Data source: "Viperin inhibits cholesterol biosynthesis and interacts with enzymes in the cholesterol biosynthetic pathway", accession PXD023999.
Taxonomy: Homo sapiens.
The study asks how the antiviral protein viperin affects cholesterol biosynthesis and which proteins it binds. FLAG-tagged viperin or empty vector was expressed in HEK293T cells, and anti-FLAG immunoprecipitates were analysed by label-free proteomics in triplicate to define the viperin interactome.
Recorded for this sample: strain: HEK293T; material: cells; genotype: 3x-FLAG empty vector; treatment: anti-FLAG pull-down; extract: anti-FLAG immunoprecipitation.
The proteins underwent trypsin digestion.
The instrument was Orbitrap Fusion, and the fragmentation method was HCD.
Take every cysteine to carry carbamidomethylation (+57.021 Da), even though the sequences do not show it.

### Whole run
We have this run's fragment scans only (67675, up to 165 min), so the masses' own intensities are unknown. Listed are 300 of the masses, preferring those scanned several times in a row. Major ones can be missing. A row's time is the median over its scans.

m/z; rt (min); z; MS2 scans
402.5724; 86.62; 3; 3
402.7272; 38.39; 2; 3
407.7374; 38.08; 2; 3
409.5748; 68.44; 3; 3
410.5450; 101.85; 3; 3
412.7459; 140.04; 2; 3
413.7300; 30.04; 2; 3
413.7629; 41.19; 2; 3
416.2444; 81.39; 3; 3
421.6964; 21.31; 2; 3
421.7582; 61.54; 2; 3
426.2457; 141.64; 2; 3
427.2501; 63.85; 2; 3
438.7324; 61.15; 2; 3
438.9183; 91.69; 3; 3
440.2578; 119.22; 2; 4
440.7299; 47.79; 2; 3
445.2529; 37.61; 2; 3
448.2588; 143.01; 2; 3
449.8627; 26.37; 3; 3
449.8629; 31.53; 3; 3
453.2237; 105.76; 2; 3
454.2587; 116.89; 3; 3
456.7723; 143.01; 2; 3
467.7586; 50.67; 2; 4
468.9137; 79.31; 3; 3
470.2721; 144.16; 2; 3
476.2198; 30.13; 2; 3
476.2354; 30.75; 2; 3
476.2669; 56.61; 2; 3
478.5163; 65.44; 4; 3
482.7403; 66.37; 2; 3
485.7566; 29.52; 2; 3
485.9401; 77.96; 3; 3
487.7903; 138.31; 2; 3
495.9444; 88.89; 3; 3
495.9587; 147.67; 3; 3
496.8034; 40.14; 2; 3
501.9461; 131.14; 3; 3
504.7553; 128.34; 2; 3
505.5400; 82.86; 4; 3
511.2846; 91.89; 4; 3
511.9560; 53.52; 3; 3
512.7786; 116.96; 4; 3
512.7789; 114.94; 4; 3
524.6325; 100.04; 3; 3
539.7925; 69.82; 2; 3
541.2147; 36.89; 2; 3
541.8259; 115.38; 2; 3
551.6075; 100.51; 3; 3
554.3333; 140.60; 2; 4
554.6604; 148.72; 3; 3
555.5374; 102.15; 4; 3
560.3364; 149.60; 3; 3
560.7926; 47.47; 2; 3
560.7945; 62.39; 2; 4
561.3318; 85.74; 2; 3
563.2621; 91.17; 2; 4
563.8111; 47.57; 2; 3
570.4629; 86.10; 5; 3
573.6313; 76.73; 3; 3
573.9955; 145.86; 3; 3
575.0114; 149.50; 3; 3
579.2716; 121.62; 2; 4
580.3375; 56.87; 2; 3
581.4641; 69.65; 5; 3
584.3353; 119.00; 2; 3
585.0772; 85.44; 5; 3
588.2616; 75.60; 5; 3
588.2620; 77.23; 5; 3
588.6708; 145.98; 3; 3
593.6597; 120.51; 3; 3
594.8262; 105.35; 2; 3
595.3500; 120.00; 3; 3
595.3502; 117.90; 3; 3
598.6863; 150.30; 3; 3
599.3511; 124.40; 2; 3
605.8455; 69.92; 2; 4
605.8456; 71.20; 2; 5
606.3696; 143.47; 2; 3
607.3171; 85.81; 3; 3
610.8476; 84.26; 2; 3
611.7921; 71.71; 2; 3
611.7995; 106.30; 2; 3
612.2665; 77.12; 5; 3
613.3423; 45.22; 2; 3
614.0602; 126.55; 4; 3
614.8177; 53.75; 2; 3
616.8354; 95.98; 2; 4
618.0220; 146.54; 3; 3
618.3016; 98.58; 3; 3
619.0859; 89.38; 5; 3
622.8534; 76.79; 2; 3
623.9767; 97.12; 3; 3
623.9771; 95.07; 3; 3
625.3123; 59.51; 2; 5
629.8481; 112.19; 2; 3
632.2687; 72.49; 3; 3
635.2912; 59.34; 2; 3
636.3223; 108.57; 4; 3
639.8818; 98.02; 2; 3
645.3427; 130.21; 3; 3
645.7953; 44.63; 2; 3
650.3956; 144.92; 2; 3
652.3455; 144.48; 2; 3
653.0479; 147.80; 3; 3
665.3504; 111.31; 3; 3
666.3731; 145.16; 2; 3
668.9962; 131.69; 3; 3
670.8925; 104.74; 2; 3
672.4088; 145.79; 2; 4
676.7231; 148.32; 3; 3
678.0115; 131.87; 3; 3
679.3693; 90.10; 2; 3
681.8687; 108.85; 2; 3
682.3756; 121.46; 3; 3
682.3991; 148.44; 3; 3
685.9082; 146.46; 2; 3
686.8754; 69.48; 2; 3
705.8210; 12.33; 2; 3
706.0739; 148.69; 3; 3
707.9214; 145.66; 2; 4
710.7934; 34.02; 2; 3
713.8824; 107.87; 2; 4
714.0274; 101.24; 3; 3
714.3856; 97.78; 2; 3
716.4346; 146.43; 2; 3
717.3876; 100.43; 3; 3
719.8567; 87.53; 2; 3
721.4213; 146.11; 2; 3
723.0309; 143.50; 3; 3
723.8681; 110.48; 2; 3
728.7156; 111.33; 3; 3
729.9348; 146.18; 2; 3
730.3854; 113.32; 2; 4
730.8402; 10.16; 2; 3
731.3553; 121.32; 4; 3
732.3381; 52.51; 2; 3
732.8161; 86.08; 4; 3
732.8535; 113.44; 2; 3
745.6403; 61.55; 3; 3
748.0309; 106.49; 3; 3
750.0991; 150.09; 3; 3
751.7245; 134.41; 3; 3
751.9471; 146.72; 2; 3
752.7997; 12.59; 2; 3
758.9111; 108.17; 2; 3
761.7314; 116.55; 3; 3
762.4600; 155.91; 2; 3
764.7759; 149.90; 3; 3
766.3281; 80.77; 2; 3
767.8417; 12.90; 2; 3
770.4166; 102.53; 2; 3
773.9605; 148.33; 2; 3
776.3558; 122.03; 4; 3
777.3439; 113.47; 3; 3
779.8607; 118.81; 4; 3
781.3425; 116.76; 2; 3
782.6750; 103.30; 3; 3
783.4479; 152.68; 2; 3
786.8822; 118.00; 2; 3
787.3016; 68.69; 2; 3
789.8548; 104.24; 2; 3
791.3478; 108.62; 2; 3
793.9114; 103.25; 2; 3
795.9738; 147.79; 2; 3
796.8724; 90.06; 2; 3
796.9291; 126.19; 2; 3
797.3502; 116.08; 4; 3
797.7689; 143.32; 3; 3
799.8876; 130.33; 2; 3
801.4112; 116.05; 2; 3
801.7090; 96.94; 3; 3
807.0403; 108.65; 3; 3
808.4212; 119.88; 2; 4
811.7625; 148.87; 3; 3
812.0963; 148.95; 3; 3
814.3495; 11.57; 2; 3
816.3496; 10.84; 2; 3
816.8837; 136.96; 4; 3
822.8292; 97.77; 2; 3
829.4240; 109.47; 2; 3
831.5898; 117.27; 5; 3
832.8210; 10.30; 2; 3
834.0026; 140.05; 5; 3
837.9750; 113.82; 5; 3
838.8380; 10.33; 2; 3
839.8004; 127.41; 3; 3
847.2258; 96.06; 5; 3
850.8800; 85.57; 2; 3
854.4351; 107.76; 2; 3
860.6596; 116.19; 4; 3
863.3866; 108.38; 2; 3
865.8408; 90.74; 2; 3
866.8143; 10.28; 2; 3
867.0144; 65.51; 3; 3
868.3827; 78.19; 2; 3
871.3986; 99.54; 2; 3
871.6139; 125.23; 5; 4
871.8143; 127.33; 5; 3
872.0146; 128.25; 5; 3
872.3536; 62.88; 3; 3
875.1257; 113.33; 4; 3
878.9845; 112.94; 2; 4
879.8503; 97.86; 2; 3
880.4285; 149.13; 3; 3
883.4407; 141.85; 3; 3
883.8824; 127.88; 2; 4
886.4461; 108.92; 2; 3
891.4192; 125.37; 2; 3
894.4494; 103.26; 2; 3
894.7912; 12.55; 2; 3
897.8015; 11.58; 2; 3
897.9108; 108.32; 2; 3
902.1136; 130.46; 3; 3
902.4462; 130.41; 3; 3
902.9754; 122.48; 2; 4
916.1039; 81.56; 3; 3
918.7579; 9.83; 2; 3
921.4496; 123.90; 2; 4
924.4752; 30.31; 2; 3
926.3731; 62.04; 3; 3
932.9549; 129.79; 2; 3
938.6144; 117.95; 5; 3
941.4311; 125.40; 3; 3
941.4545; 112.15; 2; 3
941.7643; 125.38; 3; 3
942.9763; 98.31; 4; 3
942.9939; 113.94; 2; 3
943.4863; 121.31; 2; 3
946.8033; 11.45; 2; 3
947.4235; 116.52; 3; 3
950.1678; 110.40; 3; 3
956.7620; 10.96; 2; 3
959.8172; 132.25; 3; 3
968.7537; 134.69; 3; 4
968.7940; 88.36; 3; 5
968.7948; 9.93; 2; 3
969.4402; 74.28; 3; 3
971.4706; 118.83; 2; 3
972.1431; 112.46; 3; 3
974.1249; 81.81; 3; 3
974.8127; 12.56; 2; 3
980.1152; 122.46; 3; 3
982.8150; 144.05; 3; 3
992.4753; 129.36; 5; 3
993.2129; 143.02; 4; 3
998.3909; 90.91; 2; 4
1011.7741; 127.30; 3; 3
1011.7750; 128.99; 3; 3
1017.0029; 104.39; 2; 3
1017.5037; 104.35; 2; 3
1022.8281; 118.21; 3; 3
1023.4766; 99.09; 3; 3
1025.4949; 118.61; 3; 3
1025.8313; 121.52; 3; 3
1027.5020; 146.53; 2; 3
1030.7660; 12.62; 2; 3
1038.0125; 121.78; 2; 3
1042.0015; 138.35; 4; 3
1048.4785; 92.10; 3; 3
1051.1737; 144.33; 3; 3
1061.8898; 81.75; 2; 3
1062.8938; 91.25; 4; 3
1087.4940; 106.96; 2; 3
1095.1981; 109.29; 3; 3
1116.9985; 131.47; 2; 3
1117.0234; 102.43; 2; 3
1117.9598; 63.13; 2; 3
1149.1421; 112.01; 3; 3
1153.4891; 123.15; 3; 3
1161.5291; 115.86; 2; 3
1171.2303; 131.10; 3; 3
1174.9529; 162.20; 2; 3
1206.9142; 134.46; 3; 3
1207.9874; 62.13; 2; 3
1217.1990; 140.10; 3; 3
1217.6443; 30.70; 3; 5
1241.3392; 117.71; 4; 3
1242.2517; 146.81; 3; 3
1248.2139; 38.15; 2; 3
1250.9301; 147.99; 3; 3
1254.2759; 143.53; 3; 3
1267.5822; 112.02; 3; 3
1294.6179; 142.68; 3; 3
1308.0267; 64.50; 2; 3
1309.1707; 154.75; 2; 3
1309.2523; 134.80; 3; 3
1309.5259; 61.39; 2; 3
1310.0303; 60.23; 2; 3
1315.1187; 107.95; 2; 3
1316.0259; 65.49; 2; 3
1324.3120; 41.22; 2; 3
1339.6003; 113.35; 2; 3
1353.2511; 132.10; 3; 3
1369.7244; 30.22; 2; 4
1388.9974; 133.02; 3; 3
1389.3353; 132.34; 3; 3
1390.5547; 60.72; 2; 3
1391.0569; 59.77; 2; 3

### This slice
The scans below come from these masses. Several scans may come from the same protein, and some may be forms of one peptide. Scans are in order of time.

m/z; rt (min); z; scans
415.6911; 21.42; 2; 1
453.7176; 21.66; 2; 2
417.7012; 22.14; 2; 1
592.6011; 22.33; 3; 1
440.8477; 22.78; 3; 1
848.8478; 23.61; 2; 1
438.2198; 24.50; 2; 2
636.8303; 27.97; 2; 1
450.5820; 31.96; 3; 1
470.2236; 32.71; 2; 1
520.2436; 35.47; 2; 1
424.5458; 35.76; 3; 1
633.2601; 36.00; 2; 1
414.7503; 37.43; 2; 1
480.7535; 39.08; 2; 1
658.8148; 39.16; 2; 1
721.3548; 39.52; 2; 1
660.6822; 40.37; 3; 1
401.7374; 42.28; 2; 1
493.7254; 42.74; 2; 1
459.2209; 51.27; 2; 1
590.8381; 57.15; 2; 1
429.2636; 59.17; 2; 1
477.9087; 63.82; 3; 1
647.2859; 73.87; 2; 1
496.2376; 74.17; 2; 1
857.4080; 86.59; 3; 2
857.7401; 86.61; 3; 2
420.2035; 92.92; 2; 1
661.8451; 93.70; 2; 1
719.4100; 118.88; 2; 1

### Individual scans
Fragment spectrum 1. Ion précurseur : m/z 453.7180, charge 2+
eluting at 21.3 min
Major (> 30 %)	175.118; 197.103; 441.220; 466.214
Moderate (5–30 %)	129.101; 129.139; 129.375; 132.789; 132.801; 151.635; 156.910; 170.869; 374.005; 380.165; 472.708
Top candidate: GRHDHER
Posterior probability: 0.55
From: Zinc finger CCCH domain-containing protein 13 (ZC3H13, Q5T200), if the peptide is right
Matched peaks: {"y1": 175.118, "b2-NH3": 197.103, "y3": 441.220, "b4": 466.214}

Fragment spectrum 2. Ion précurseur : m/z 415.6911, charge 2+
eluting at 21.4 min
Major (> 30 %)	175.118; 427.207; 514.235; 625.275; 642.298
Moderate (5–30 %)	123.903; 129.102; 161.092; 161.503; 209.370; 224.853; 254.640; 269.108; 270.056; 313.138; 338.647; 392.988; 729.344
Top candidate: TSQSHDR
Posterior probability: 0.98
From: Zinc finger CCCH domain-containing protein 13 (ZC3H13, Q5T200)
Matched peaks: {"a2": 161.092, "y1": 175.118, "y5-NH3(2+)": 313.138, "y3": 427.207, "y4": 514.235, "y5-NH3": 625.275, "y5": 642.298}

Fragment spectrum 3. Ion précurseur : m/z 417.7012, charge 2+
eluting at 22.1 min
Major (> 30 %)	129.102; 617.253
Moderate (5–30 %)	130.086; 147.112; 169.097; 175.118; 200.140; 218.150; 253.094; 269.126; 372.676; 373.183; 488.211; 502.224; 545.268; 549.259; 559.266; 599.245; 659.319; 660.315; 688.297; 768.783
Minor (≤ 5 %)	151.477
Top candidate: ERSEDAK
Posterior probability: 0.99
From: 6-phosphofructo-2-kinase/fructose-2,6-bisphosphatase 3 (PFKFB3, Q16875)
Matched peaks: {"y1-H2O": 129.102, "y1-NH3": 130.086, "y1": 147.112, "y2-H2O": 200.140, "y2": 218.150, "b2-NH3": 269.126, "b3": 373.183, "RSED internal": 488.211, "b4": 502.224, "y5": 549.259, "b5-H2O": 599.245, "b5": 617.253, "b6": 688.297}

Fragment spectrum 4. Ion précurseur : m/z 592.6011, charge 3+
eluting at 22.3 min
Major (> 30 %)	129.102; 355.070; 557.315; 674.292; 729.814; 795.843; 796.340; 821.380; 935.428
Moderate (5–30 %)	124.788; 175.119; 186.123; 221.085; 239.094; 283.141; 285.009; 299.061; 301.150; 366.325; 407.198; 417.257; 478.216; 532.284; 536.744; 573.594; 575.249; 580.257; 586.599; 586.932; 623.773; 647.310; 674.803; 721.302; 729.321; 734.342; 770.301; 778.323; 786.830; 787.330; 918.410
Top candidate: GKDQTSSHNSSDDKNR
Posterior probability: 0.99
From: Cytokine-like nuclear factor N-PAC (GLYR1, Q49A26)
Matched peaks: {"y1": 175.119, "b2": 186.123, "b3-H2O": 283.141, "b3": 301.150, "y3": 417.257, "b9(2+)": 478.216, "y4": 532.284, "y9(2+)": 536.744, "y15(3+)": 573.594, "y10(2+)": 580.257, "parent-H2O(3+)": 586.599, "parent-NH3(3+)": 586.932, "y11(2+)": 623.773, "y5": 647.310, "y12(2+)": 674.292, "y13-H2O(2+)": 729.321, "y13-NH3(2+)": 729.814, "y6": 734.342, "y14-H2O(2+)": 786.830, "y14-NH3(2+)": 787.330, "y14(2+)": 795.843, "y14(2+)+i": 796.340, "y7": 821.380}

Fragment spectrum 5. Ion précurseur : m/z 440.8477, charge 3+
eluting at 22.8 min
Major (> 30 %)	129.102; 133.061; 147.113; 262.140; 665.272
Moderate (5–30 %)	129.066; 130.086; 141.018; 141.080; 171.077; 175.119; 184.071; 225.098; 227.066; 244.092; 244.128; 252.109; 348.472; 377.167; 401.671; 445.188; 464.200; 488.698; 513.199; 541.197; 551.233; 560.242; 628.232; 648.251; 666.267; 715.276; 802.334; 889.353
Top candidate: DQTSSHNSSDDK
Posterior probability: 0.99
From: Cytokine-like nuclear factor N-PAC (GLYR1, Q49A26)
Matched peaks: {"y1-H2O": 129.102, "y1-NH3": 130.086, "y1": 147.113, "SH internal": 225.098, "b2-NH3": 227.066, "b2": 244.092, "y2-H2O": 244.128, "HN internal": 252.109, "y2": 262.140, "y3": 377.167, "y7(2+)": 401.671, "y8(2+)": 445.188, "y4": 464.200, "y9(2+)": 488.698, "y5": 551.233, "y6-NH3": 648.251, "y6": 665.272, "y7": 802.334, "y8": 889.353}

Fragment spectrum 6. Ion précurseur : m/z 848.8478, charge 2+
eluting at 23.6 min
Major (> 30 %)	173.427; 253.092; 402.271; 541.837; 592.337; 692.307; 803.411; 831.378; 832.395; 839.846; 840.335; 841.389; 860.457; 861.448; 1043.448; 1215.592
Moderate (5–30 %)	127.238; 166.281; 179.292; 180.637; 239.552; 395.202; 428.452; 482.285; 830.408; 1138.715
Top candidate: HDDGTQSDSENAGAHR
Posterior probability: 0.60
From: Centrosomal protein of 170 kDa (CEP170, Q5SW79), if the peptide is right
Matched peaks: {"b2": 253.092, "parent-H2O(2+)": 839.846, "parent-NH3(2+)": 840.335, "y8": 841.389, "y10": 1043.448}

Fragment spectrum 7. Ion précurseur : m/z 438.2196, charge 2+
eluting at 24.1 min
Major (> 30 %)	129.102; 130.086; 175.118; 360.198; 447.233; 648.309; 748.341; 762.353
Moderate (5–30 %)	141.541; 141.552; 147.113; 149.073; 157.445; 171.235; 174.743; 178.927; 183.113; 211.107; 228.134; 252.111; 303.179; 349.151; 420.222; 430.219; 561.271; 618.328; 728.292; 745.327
Top candidate: LNSNSGAGR
Posterior probability: 0.99
From: E3 ubiquitin-protein ligase UBR5 (UBR5, O95071)
Matched peaks: {"y1": 175.118, "b2-NH3": 211.107, "b2": 228.134, "y3": 303.179, "y4": 360.198, "y5": 447.233, "y6": 561.271, "y7": 648.309, "y8-NH3": 745.327, "y8": 762.353}

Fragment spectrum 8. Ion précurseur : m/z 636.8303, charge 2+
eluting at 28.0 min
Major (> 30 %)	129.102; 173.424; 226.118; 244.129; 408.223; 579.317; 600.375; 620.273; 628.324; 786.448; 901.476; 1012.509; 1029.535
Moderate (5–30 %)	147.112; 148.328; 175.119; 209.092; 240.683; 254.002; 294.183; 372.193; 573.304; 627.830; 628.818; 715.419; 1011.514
Top candidate: DKQDADRPLSK
Posterior probability: 0.99
From: Centrosomal protein of 170 kDa (CEP170, Q5SW79)
Matched peaks: {"y1-H2O": 129.102, "y1": 147.112, "b2-H2O": 226.118, "b2": 244.129, "b3": 372.193, "y10(2+)": 579.317, "y5": 600.375, "parent-H2O(2+)": 627.830, "parent-NH3(2+)": 628.324, "y6": 715.419, "y7": 786.448, "y8": 901.476, "y9-H2O": 1011.514, "y9-NH3": 1012.509, "y9": 1029.535}

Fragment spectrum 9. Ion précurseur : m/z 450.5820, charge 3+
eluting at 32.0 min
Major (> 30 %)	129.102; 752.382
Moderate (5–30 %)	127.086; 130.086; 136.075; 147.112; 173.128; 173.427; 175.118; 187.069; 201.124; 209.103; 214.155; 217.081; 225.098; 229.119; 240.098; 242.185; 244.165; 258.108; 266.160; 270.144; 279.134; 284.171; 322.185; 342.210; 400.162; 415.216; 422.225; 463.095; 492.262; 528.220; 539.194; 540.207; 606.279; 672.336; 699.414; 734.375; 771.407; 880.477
Top candidate: VEQLKPYHAHK
Posterior probability: 0.99
From: Cytokine-like nuclear factor N-PAC (GLYR1, Q49A26)
Matched peaks: {"y1-H2O": 129.102, "y1-NH3": 130.086, "Y immonium": 136.075, "y1": 147.112, "a2": 201.124, "b2": 229.119, "y2-H2O": 266.160, "y2": 284.171, "y4": 492.262, "PYHAH internal": 606.279, "y6": 752.382, "y7": 880.477}

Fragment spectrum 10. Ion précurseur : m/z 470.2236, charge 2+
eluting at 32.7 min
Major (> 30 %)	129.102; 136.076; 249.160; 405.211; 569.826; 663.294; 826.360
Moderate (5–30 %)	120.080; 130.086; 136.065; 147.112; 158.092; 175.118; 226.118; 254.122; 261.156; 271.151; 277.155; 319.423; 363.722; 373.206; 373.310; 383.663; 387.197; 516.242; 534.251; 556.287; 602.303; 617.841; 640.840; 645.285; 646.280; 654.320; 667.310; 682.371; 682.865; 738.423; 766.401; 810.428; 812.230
Top candidate: LYEEGSNK
Posterior probability: 0.99
From: Proteasome subunit alpha type-3 (PSMA3, P25788)
Matched peaks: {"y1-H2O": 129.102, "y1-NH3": 130.086, "Y immonium": 136.076, "y1": 147.112, "a2": 249.160, "y2": 261.156, "b2": 277.155, "y4-H2O": 387.197, "y4": 405.211, "y5-H2O": 516.242, "y5": 534.251, "y6-H2O": 645.285, "y6": 663.294, "y7": 826.360}

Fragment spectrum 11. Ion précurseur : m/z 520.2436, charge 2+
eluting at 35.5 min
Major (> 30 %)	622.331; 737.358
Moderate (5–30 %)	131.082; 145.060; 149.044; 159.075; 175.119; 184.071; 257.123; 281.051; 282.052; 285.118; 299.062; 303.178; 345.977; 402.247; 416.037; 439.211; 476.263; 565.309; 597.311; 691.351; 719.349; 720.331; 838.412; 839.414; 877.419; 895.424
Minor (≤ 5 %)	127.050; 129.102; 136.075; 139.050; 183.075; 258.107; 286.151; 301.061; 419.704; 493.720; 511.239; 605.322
Top candidate: GSGTN(+0.98)GYVQR
Posterior probability: 0.99
From: Serine/arginine repetitive matrix protein 2 (SRRM2, Q9UQ35)
Matched peaks: {"b2-H2O": 127.050, "GT-CO internal": 131.082, "Y immonium": 136.075, "b2": 145.060, "GT internal": 159.075, "y1": 175.119, "b3-H2O": 184.071, "b4-H2O": 285.118, "y2-NH3": 286.151, "y2": 303.178, "y3": 402.247, "y7(2+)": 419.704, "y8-H2O(2+)": 439.211, "parent-H2O(2+)": 511.239, "y4": 565.309, "y5": 622.331, "y6-NH3": 720.331, "y6": 737.358, "y7": 838.412, "y8-H2O": 877.419, "y8": 895.424}

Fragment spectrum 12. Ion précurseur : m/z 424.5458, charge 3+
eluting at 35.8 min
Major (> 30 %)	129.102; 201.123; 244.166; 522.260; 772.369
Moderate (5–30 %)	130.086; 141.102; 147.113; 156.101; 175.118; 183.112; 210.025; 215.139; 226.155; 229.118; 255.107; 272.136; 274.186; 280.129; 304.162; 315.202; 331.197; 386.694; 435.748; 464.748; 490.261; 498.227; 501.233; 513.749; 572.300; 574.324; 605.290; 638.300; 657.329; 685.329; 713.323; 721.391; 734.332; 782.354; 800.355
Top candidate: DLDRPESQSPK
Posterior probability: 0.99
From: General transcription factor 3C polypeptide 2 (GTF3C2, Q8WUA4)
Matched peaks: {"y1-H2O": 129.102, "y1-NH3": 130.086, "y1": 147.113, "a2": 201.123, "y2-H2O": 226.155, "b2": 229.118, "y2": 244.166, "DR internal": 272.136, "y3": 331.197, "y7(2+)": 386.694, "y8(2+)": 464.748, "DRPE internal": 498.227, "y9-NH3(2+)": 513.749, "y9(2+)": 522.260, "y6-H2O": 657.329}

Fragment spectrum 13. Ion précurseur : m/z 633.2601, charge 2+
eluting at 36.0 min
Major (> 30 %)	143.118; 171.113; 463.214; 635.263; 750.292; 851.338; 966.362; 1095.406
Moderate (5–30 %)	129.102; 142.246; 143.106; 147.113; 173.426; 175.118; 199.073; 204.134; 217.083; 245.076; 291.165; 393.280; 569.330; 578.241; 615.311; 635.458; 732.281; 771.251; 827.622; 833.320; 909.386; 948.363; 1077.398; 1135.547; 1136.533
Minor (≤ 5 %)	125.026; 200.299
Top candidate: GLEDTDGDGDSGK
Posterior probability: 0.99
From: ATP-dependent RNA helicase DDX51 (DDX51, Q8N8A6)
Matched peaks: {"y1-H2O": 129.102, "a2": 143.118, "y1": 147.113, "b2": 171.113, "DT-H2O internal": 199.073, "y2": 204.134, "DT internal": 217.083, "ED internal": 245.076, "y3": 291.165, "y5": 463.214, "y6": 578.241, "y7": 635.263, "y8-H2O": 732.281, "y8": 750.292, "y9-H2O": 833.320, "y9": 851.338, "y10": 966.362, "y11-H2O": 1077.398, "y11": 1095.406}

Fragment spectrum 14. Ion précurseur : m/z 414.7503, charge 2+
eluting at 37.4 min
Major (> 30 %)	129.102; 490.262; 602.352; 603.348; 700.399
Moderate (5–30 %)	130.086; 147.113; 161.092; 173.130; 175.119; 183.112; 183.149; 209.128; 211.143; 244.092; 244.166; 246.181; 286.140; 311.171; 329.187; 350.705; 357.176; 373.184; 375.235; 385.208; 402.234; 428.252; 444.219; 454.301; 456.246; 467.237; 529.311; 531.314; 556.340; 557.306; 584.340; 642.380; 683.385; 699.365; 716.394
Top candidate: KPIDSLR
Posterior probability: 0.99
From: Serine/arginine repetitive matrix protein 2 (SRRM2, Q9UQ35)
Matched peaks: {"y1": 175.119, "b2-NH3": 209.128, "y6(2+)": 350.705, "y3": 375.235, "y4": 490.262, "y5": 603.348, "y6": 700.399}

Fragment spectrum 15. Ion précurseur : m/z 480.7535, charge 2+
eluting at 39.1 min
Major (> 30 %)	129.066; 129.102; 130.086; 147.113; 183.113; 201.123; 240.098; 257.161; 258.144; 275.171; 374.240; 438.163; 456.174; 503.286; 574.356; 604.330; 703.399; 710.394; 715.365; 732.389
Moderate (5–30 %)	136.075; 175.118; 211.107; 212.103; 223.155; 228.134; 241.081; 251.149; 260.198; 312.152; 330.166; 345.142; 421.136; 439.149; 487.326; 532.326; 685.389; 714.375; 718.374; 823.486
Top candidate: EQESLVQK
Posterior probability: 0.99
From: ATP-dependent RNA helicase DDX51 (DDX51, Q8N8A6)
Matched peaks: {"y1-H2O": 129.102, "y1-NH3": 130.086, "y1": 147.113, "b2-H2O": 240.098, "b2-NH3": 241.081, "y2-H2O": 257.161, "y2-NH3": 258.144, "y2": 275.171, "ESL internal": 330.166, "QES internal": 345.142, "y3": 374.240, "b4-H2O": 456.174, "y4": 487.326, "y5": 574.356, "y6-H2O": 685.389, "y6": 703.399}

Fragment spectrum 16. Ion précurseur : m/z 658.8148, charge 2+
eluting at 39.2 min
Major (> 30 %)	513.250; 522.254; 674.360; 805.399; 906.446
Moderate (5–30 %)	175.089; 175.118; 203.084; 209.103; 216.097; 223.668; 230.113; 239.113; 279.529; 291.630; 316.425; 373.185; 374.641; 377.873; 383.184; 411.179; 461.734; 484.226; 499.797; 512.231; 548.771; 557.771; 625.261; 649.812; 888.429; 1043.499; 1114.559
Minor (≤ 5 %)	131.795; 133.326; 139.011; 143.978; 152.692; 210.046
Top candidate: MAAHTMGNATVGR
Posterior probability: 0.99
From: Lamina-associated polypeptide 2, isoform alpha (TMPO, P42166)
Matched peaks: {"a2": 175.089, "y1": 175.118, "b2": 203.084, "AH internal": 209.103, "HT internal": 239.113, "a4": 383.184, "b4": 411.179, "b5": 512.231, "y10-H2O(2+)": 513.250, "y10(2+)": 522.254, "y11-H2O(2+)": 548.771, "y11(2+)": 557.771, "b6-H2O": 625.261, "parent-H2O(2+)": 649.812, "y7": 674.360, "y8": 805.399, "y9-H2O": 888.429, "y9": 906.446, "y10": 1043.499, "y11": 1114.559}

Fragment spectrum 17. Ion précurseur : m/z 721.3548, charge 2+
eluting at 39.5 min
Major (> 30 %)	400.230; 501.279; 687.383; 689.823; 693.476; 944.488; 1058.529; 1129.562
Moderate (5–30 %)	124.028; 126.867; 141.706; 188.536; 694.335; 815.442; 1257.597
Top candidate: SPQANEQSVTPQR
Posterior probability: 0.99
From: Serine/arginine repetitive matrix protein 2 (SRRM2, Q9UQ35)
Matched peaks: {"y3": 400.230, "y4": 501.279, "y6": 687.383, "y7": 815.442, "y8": 944.488, "y9": 1058.529, "y10": 1129.562}

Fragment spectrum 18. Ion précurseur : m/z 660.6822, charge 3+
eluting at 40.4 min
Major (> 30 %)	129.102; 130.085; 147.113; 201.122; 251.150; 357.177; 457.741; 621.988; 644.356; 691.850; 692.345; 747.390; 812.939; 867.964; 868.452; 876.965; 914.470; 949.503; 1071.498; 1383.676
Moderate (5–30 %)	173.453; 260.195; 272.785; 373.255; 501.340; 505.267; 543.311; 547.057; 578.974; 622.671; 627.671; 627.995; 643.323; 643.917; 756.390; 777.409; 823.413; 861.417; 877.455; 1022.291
Top candidate: VEQLKPYHAHKEEMIK
Posterior probability: 0.90
From: Cytokine-like nuclear factor N-PAC (GLYR1, Q49A26)
Matched peaks: {"y1-H2O": 129.102, "y1-NH3": 130.085, "y1": 147.113, "a2": 201.122, "y2": 260.195, "b3": 357.177, "y7(2+)": 457.741, "y10(2+)": 643.323, "y11(2+)": 691.850, "y11(2+)+i": 692.345, "y12-NH3(2+)": 747.390, "y6": 777.409, "y14-NH3(2+)": 867.964, "y7": 914.470}

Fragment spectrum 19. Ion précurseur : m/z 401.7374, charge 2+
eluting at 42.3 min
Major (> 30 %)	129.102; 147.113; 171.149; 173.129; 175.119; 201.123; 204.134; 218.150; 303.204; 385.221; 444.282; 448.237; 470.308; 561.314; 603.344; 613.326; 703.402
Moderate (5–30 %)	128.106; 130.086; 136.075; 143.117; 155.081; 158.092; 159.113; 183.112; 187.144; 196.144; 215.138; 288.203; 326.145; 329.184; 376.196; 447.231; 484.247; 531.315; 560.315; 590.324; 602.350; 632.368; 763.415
Top candidate: VTAVEVGK
Posterior probability: 0.99
From: ATPase MORC2 (MORC2, Q9Y6X9)
Matched peaks: {"y1-H2O": 129.102, "y1-NH3": 130.086, "y1": 147.113, "a2": 173.129, "b2-H2O": 183.112, "b2": 201.123, "y2": 204.134, "y3": 303.204, "y5": 531.315, "y6": 602.350, "y7": 703.402}

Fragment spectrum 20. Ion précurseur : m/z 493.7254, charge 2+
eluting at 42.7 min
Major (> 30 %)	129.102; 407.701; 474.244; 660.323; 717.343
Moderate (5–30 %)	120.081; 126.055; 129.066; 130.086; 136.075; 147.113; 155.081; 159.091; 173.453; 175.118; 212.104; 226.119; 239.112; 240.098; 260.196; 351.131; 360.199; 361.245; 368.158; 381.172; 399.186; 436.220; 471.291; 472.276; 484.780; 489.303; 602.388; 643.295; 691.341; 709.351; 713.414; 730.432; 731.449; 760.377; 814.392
Top candidate: GDPGWNGQR
Posterior probability: 0.99
From: Calcium homeostasis endoplasmic reticulum protein (CHERP, Q8IWX8)
Matched peaks: {"PG internal": 155.081, "W immonium": 159.091, "y1": 175.118, "y3": 360.199, "y7-NH3(2+)": 399.186, "y7(2+)": 407.701, "y4": 474.244, "y5-NH3": 643.295, "y5": 660.323, "y6": 717.343, "y7": 814.392}

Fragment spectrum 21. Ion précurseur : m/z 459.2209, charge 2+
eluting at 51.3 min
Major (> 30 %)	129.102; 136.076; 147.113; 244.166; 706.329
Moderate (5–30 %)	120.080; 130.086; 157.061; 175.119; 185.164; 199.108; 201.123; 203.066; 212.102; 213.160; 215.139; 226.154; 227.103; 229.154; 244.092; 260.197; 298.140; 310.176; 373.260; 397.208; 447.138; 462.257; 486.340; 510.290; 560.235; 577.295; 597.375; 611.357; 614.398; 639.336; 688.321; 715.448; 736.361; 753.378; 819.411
Top candidate: GGPEAFDPK
Posterior probability: 0.99
From: Exocyst complex component 5 (EXOC5, O00471)
Matched peaks: {"F immonium": 120.080, "y1-H2O": 129.102, "y1-NH3": 130.086, "y1": 147.113, "b3": 212.102, "y2-H2O": 226.154, "y2": 244.166, "PEA internal": 298.140, "PEAFD internal": 560.235, "y5": 577.295, "y6-H2O": 688.321, "y6": 706.329}
Probable second peptide in the scan: YNELSYK, 2+, precursor 458.72. Ions: y2 310.176, y3 397.208, y4 510.290, y5 639.336, y6 753.378

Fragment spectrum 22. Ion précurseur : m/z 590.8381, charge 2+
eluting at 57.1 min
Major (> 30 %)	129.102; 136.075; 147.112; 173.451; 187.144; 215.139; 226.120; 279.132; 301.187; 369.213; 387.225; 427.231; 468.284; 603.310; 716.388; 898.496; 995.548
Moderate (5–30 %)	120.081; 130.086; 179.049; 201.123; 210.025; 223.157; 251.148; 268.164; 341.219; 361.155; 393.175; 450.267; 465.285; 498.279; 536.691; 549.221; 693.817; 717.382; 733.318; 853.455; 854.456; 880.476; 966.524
Top candidate: TLLHLGSSAPGK
Posterior probability: 0.99
From: Centrosomal protein of 170 kDa (CEP170, Q5SW79)
Matched peaks: {"y1-H2O": 129.102, "y1-NH3": 130.086, "y1": 147.112, "a2": 187.144, "b2": 215.139, "APG internal": 226.120, "y3": 301.187, "y9(2+)": 427.231, "b4": 465.285, "y7": 603.310, "y8": 716.388, "y9": 853.455, "y9+i": 854.456, "b9": 880.476, "y10": 966.524}

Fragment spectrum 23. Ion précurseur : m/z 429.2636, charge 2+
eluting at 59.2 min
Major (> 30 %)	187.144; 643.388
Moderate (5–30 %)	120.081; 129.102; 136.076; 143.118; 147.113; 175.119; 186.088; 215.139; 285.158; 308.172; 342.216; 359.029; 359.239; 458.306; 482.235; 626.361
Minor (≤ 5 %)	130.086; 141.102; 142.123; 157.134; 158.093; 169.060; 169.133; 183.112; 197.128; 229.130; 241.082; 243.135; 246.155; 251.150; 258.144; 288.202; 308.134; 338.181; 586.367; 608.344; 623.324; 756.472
Top candidate: TIGQVLAR
Posterior probability: 0.65
Not ruled out: TIGNLIAR (0.35)
The fragments do not clearly separate these candidates.
From: EKC/KEOPS complex subunit TP53RK (TP53RK, Q96S44), if the peptide is right
Matched peaks under the best match: {"y1-NH3": 158.093, "y1": 175.119, "GQ internal": 186.088, "a2": 187.144, "b2-H2O": 197.128, "b2": 215.139, "y2-NH3": 229.130, "y2": 246.155, "y3-NH3": 342.216, "y3": 359.239, "y4": 458.306, "y5": 586.367, "y6-NH3": 626.361, "y6": 643.388, "y7": 756.472}

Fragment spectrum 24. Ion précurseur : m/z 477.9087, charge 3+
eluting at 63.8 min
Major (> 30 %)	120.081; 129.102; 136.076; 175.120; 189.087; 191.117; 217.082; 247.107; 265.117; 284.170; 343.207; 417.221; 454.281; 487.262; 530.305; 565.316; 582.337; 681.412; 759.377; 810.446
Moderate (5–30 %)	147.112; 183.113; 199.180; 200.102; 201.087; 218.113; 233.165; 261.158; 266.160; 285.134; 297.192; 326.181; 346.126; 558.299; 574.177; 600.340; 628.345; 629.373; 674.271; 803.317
Top candidate: EYLSEEVQAVHK
Posterior probability: 0.99
From: Ubiquitin carboxyl-terminal hydrolase 39 (USP39, Q53GS9)
Matched peaks: {"y1-H2O": 129.102, "Y immonium": 136.076, "y1": 147.112, "a2": 265.117, "y2-H2O": 266.160, "y2": 284.170, "SEE internal": 346.126, "y4": 454.281, "y5-NH3": 565.316, "y5": 582.337, "y6": 681.412, "y7": 810.446}

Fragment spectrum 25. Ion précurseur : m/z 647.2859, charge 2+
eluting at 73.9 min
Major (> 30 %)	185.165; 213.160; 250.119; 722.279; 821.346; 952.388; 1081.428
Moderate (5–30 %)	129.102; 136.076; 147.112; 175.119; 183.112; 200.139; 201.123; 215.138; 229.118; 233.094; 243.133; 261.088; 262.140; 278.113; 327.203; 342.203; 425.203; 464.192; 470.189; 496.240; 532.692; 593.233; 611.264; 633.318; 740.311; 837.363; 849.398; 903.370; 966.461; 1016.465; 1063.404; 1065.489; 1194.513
Top candidate: NYIYEDAYDK
Posterior probability: 0.99
From: Ubiquitin-protein ligase E3C (UBE3C, Q15386)
Matched peaks: {"y1-H2O": 129.102, "Y immonium": 136.076, "y1": 147.112, "a2": 250.119, "b2-NH3": 261.088, "y2": 262.140, "b2": 278.113, "y3": 425.203, "y4": 496.240, "y5": 611.264, "y6": 740.311, "y7": 903.370, "y8": 1016.465}
Probable second peptide in the scan: VLEMVEECER, 2+, precursor 647.30. Ions: y1 175.119, b2 213.160, b3 342.203, y3 464.192, y4 593.233, y5 722.279, y6 821.346, y7 952.388, y8 1081.428, y9 1194.513

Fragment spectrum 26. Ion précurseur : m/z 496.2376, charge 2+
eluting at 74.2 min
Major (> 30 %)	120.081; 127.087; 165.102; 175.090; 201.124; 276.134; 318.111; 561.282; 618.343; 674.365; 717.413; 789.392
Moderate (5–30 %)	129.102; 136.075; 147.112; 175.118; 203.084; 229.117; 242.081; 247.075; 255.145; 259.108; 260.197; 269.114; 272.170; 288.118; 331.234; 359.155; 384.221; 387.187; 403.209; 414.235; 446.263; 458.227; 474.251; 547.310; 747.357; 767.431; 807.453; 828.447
Top candidate: AMDISAMPR
Posterior probability: 0.99
From: Centrosomal protein of 170 kDa (CEP170, Q5SW79)
Matched peaks: {"a2": 175.090, "y1": 175.118, "IS internal": 201.124, "b2": 203.084, "y4-NH3(2+)": 229.117, "MD internal": 247.075, "y2-NH3": 255.145, "y2": 272.170, "b3": 318.111, "DISA internal": 387.187, "y3": 403.209, "y4": 474.251, "y5": 561.282, "y6": 674.365, "y7": 789.392}
Probable second peptide in the scan: FQVATDALK, 2+, precursor 496.77. Ions: y1 147.112, y2 260.197, b2 276.134, y3 331.234, y4 446.263, y5 547.310, y6 618.343, y7 717.413

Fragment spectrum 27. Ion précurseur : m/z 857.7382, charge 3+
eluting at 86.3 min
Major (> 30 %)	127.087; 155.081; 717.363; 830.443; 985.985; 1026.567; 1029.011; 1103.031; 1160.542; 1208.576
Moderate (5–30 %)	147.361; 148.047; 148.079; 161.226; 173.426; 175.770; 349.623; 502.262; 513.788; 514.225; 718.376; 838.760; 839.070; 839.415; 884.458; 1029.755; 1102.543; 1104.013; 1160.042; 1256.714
Top candidate: GPPDFSSDEEREPTPVLGSGAAAAGR via the M+1 peak
Posterior probability: 0.40
From: Lamina-associated polypeptide 2, isoform alpha (TMPO, P42166), if the peptide is right
Matched peaks: {"a2": 127.087, "b2": 155.081, "y12(2+)": 513.788, "b5": 514.225, "y9": 717.363, "y10": 830.443, "y18(2+)": 884.458, "y12": 1026.567, "y21(2+)": 1029.011, "y22(2+)": 1102.543, "y23(2+)": 1160.042, "y23(2+)+i": 1160.542, "y24(2+)": 1208.576}

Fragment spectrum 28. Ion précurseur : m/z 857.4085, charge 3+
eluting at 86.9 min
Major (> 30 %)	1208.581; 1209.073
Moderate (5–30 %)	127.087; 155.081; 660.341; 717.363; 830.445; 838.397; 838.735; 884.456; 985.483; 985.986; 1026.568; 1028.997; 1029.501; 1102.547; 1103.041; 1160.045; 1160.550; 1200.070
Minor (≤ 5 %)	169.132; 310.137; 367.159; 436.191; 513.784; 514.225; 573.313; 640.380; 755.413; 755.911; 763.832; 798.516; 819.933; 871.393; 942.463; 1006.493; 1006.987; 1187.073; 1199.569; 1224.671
Top candidate: GPPDFSSDEEREPTPVLGSGAAAAGR
Posterior probability: 0.99
From: Lamina-associated polypeptide 2, isoform alpha (TMPO, P42166)
Matched peaks: {"a2": 127.087, "b2": 155.081, "PPD internal": 310.137, "b4": 367.159, "y12(2+)": 513.784, "b5": 514.225, "y7": 573.313, "y8": 660.341, "y9": 717.363, "y16(2+)": 755.413, "y16(2+)+i": 755.911, "b14-H2O(2+)": 763.832, "y17(2+)": 819.933, "y10": 830.445, "y25(3+)": 838.397, "y25(3+)+i": 838.735, "y18(2+)": 884.456, "y20(2+)": 985.483, "y20(2+)+i": 985.986, "y12": 1026.568, "y21(2+)": 1028.997, "y21(2+)+i": 1029.501, "y22(2+)": 1102.547, "y22(2+)+i": 1103.041, "y23(2+)": 1160.045, "y24-H2O(2+)": 1199.569, "y24-NH3(2+)": 1200.070, "y24(2+)": 1208.581, "y24(2+)+i": 1209.073, "y14": 1224.671}

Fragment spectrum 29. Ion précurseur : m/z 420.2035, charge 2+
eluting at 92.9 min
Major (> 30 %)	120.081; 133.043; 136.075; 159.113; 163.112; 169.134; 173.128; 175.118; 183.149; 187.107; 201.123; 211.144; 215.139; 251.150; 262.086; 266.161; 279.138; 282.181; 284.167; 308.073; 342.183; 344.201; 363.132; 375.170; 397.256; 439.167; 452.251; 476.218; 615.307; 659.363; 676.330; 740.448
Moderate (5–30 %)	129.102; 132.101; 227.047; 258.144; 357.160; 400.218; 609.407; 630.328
Top candidate: VSLTCM(+15.99)I
Posterior probability: 0.50
Matched peaks: {"y1": 132.101, "C(cam) immonium": 133.043, "a2": 159.113, "b2": 187.107, "y2-CH4SO": 215.139, "y2": 279.138, "b3-H2O": 282.181, "y3-CH4SO": 375.170, "y3": 439.167, "y4-CH4SO": 476.218, "y6-CH4SO": 676.330}

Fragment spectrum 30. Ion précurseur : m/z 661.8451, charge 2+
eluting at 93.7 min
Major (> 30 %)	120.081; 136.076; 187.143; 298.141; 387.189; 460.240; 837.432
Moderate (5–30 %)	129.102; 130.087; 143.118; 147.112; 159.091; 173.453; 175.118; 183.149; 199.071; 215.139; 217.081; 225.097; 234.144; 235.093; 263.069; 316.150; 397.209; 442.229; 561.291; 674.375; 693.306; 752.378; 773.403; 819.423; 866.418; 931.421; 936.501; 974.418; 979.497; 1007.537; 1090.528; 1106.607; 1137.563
Top candidate: DTVAVYLTPESK
Posterior probability: 0.99
From: Exocyst complex component 2 (EXOC2, Q96KP1)
Matched peaks: {"y1-H2O": 129.102, "y1-NH3": 130.087, "Y immonium": 136.076, "y1": 147.112, "LT-CO internal": 187.143, "b2-H2O": 199.071, "LT internal": 215.139, "b2": 217.081, "y2": 234.144, "b3-H2O": 298.141, "b3": 316.150, "b4": 387.189, "y4-H2O": 442.229, "y4": 460.240, "y5": 561.291, "y6": 674.375, "y7-H2O": 819.423, "y7": 837.432, "y8": 936.501, "y9": 1007.537, "y10": 1106.607}

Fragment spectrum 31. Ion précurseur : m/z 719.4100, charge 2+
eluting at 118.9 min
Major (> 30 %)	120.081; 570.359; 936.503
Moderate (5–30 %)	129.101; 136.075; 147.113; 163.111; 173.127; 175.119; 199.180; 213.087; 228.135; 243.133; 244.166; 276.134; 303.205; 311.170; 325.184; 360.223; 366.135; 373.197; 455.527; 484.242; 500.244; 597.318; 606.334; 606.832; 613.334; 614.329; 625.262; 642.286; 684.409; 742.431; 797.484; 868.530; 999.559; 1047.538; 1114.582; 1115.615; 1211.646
Top candidate: ILPDMALNPINVK
Posterior probability: 0.99
From: General transcription factor 3C polypeptide 2 (GTF3C2, Q8WUA4)
Matched peaks: {"y1-H2O": 129.101, "y1": 147.113, "a2": 199.180, "LNP internal": 325.184, "y3": 360.223, "y5": 570.359, "y11-H2O(2+)": 597.318, "y11(2+)": 606.334, "y11(2+)+i": 606.832, "PDMALN internal": 642.286, "y6": 684.409, "y7": 797.484, "y8": 868.530, "y9": 999.559, "y10": 1114.582, "y11": 1211.646}

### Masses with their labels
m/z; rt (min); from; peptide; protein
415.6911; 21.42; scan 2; TSQSHDR; ZC3H13
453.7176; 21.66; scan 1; GRHDHER (uncertain); ZC3H13, if the peptide is right
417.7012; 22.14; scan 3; ERSEDAK; PFKFB3
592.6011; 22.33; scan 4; GKDQTSSHNSSDDKNR; GLYR1
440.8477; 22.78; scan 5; DQTSSHNSSDDK; GLYR1
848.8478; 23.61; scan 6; HDDGTQSDSENAGAHR (uncertain); CEP170, if the peptide is right
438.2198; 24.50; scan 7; LNSNSGAGR; UBR5
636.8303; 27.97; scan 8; DKQDADRPLSK; CEP170
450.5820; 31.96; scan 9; VEQLKPYHAHK; GLYR1
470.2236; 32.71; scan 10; LYEEGSNK; PSMA3
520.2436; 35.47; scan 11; GSGTN(+0.98)GYVQR; SRRM2
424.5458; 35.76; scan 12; DLDRPESQSPK; GTF3C2
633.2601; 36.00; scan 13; GLEDTDGDGDSGK; DDX51
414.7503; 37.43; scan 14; KPIDSLR; SRRM2
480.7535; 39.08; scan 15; EQESLVQK; DDX51
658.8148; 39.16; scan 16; MAAHTMGNATVGR; TMPO
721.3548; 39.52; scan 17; SPQANEQSVTPQR; SRRM2
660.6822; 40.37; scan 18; VEQLKPYHAHKEEMIK; GLYR1
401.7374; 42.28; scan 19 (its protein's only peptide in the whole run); VTAVEVGK; MORC2 (rests on one peptide)
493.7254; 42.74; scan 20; GDPGWNGQR; CHERP
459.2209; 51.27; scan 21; GGPEAFDPK; EXOC5
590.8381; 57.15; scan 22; TLLHLGSSAPGK; CEP170
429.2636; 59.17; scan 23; TIGQVLAR (uncertain); TP53RK, if the peptide is right
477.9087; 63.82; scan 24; EYLSEEVQAVHK; USP39
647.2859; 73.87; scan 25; NYIYEDAYDK; UBE3C
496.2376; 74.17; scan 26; AMDISAMPR; CEP170
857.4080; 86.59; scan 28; GPPDFSSDEEREPTPVLGSGAAAAGR; TMPO
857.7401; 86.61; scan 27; GPPDFSSDEEREPTPVLGSGAAAAGR via the M+1 peak (only a guess); TMPO, if the peptide is right
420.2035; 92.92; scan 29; VSLTCM(+15.99)I (uncertain); -
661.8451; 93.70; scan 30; DTVAVYLTPESK; EXOC2
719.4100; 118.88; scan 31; ILPDMALNPINVK; GTF3C2

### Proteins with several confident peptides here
- Scans 4, 5, 9 and 18: 4 peptides of Cytokine-like nuclear factor N-PAC (GLYR1, Q49A26). These scans cover residues 57-72 and 95-110 of its 553 residues.
- Scans 8, 22 and 26: 3 peptides of Centrosomal protein of 170 kDa (CEP170, Q5SW79). These scans cover residues 164-172, 690-700 and 718-729 of its 1584 residues. Scan 6 may belong here too.
- Scans 11, 14 and 17: 3 peptides of Serine/arginine repetitive matrix protein 2 (SRRM2, Q9UQ35). These scans cover residues 12-21, 857-869 and 2680-2686 of its 2752 residues.
- Scans 12 and 31: 2 peptides of General transcription factor 3C polypeptide 2 (GTF3C2, Q8WUA4). These scans cover residues 159-169 and 733-745 of its 911 residues.
- Scans 13 and 15: 2 peptides of ATP-dependent RNA helicase DDX51 (DDX51, Q8N8A6). These scans cover residues 324-331 and 460-472 of its 666 residues.
- Scans 16 and 28: 2 peptides of Lamina-associated polypeptide 2, isoform alpha (TMPO, P42166). These scans cover residues 61-86 and 638-650 of its 694 residues. Scan 27 may belong here too.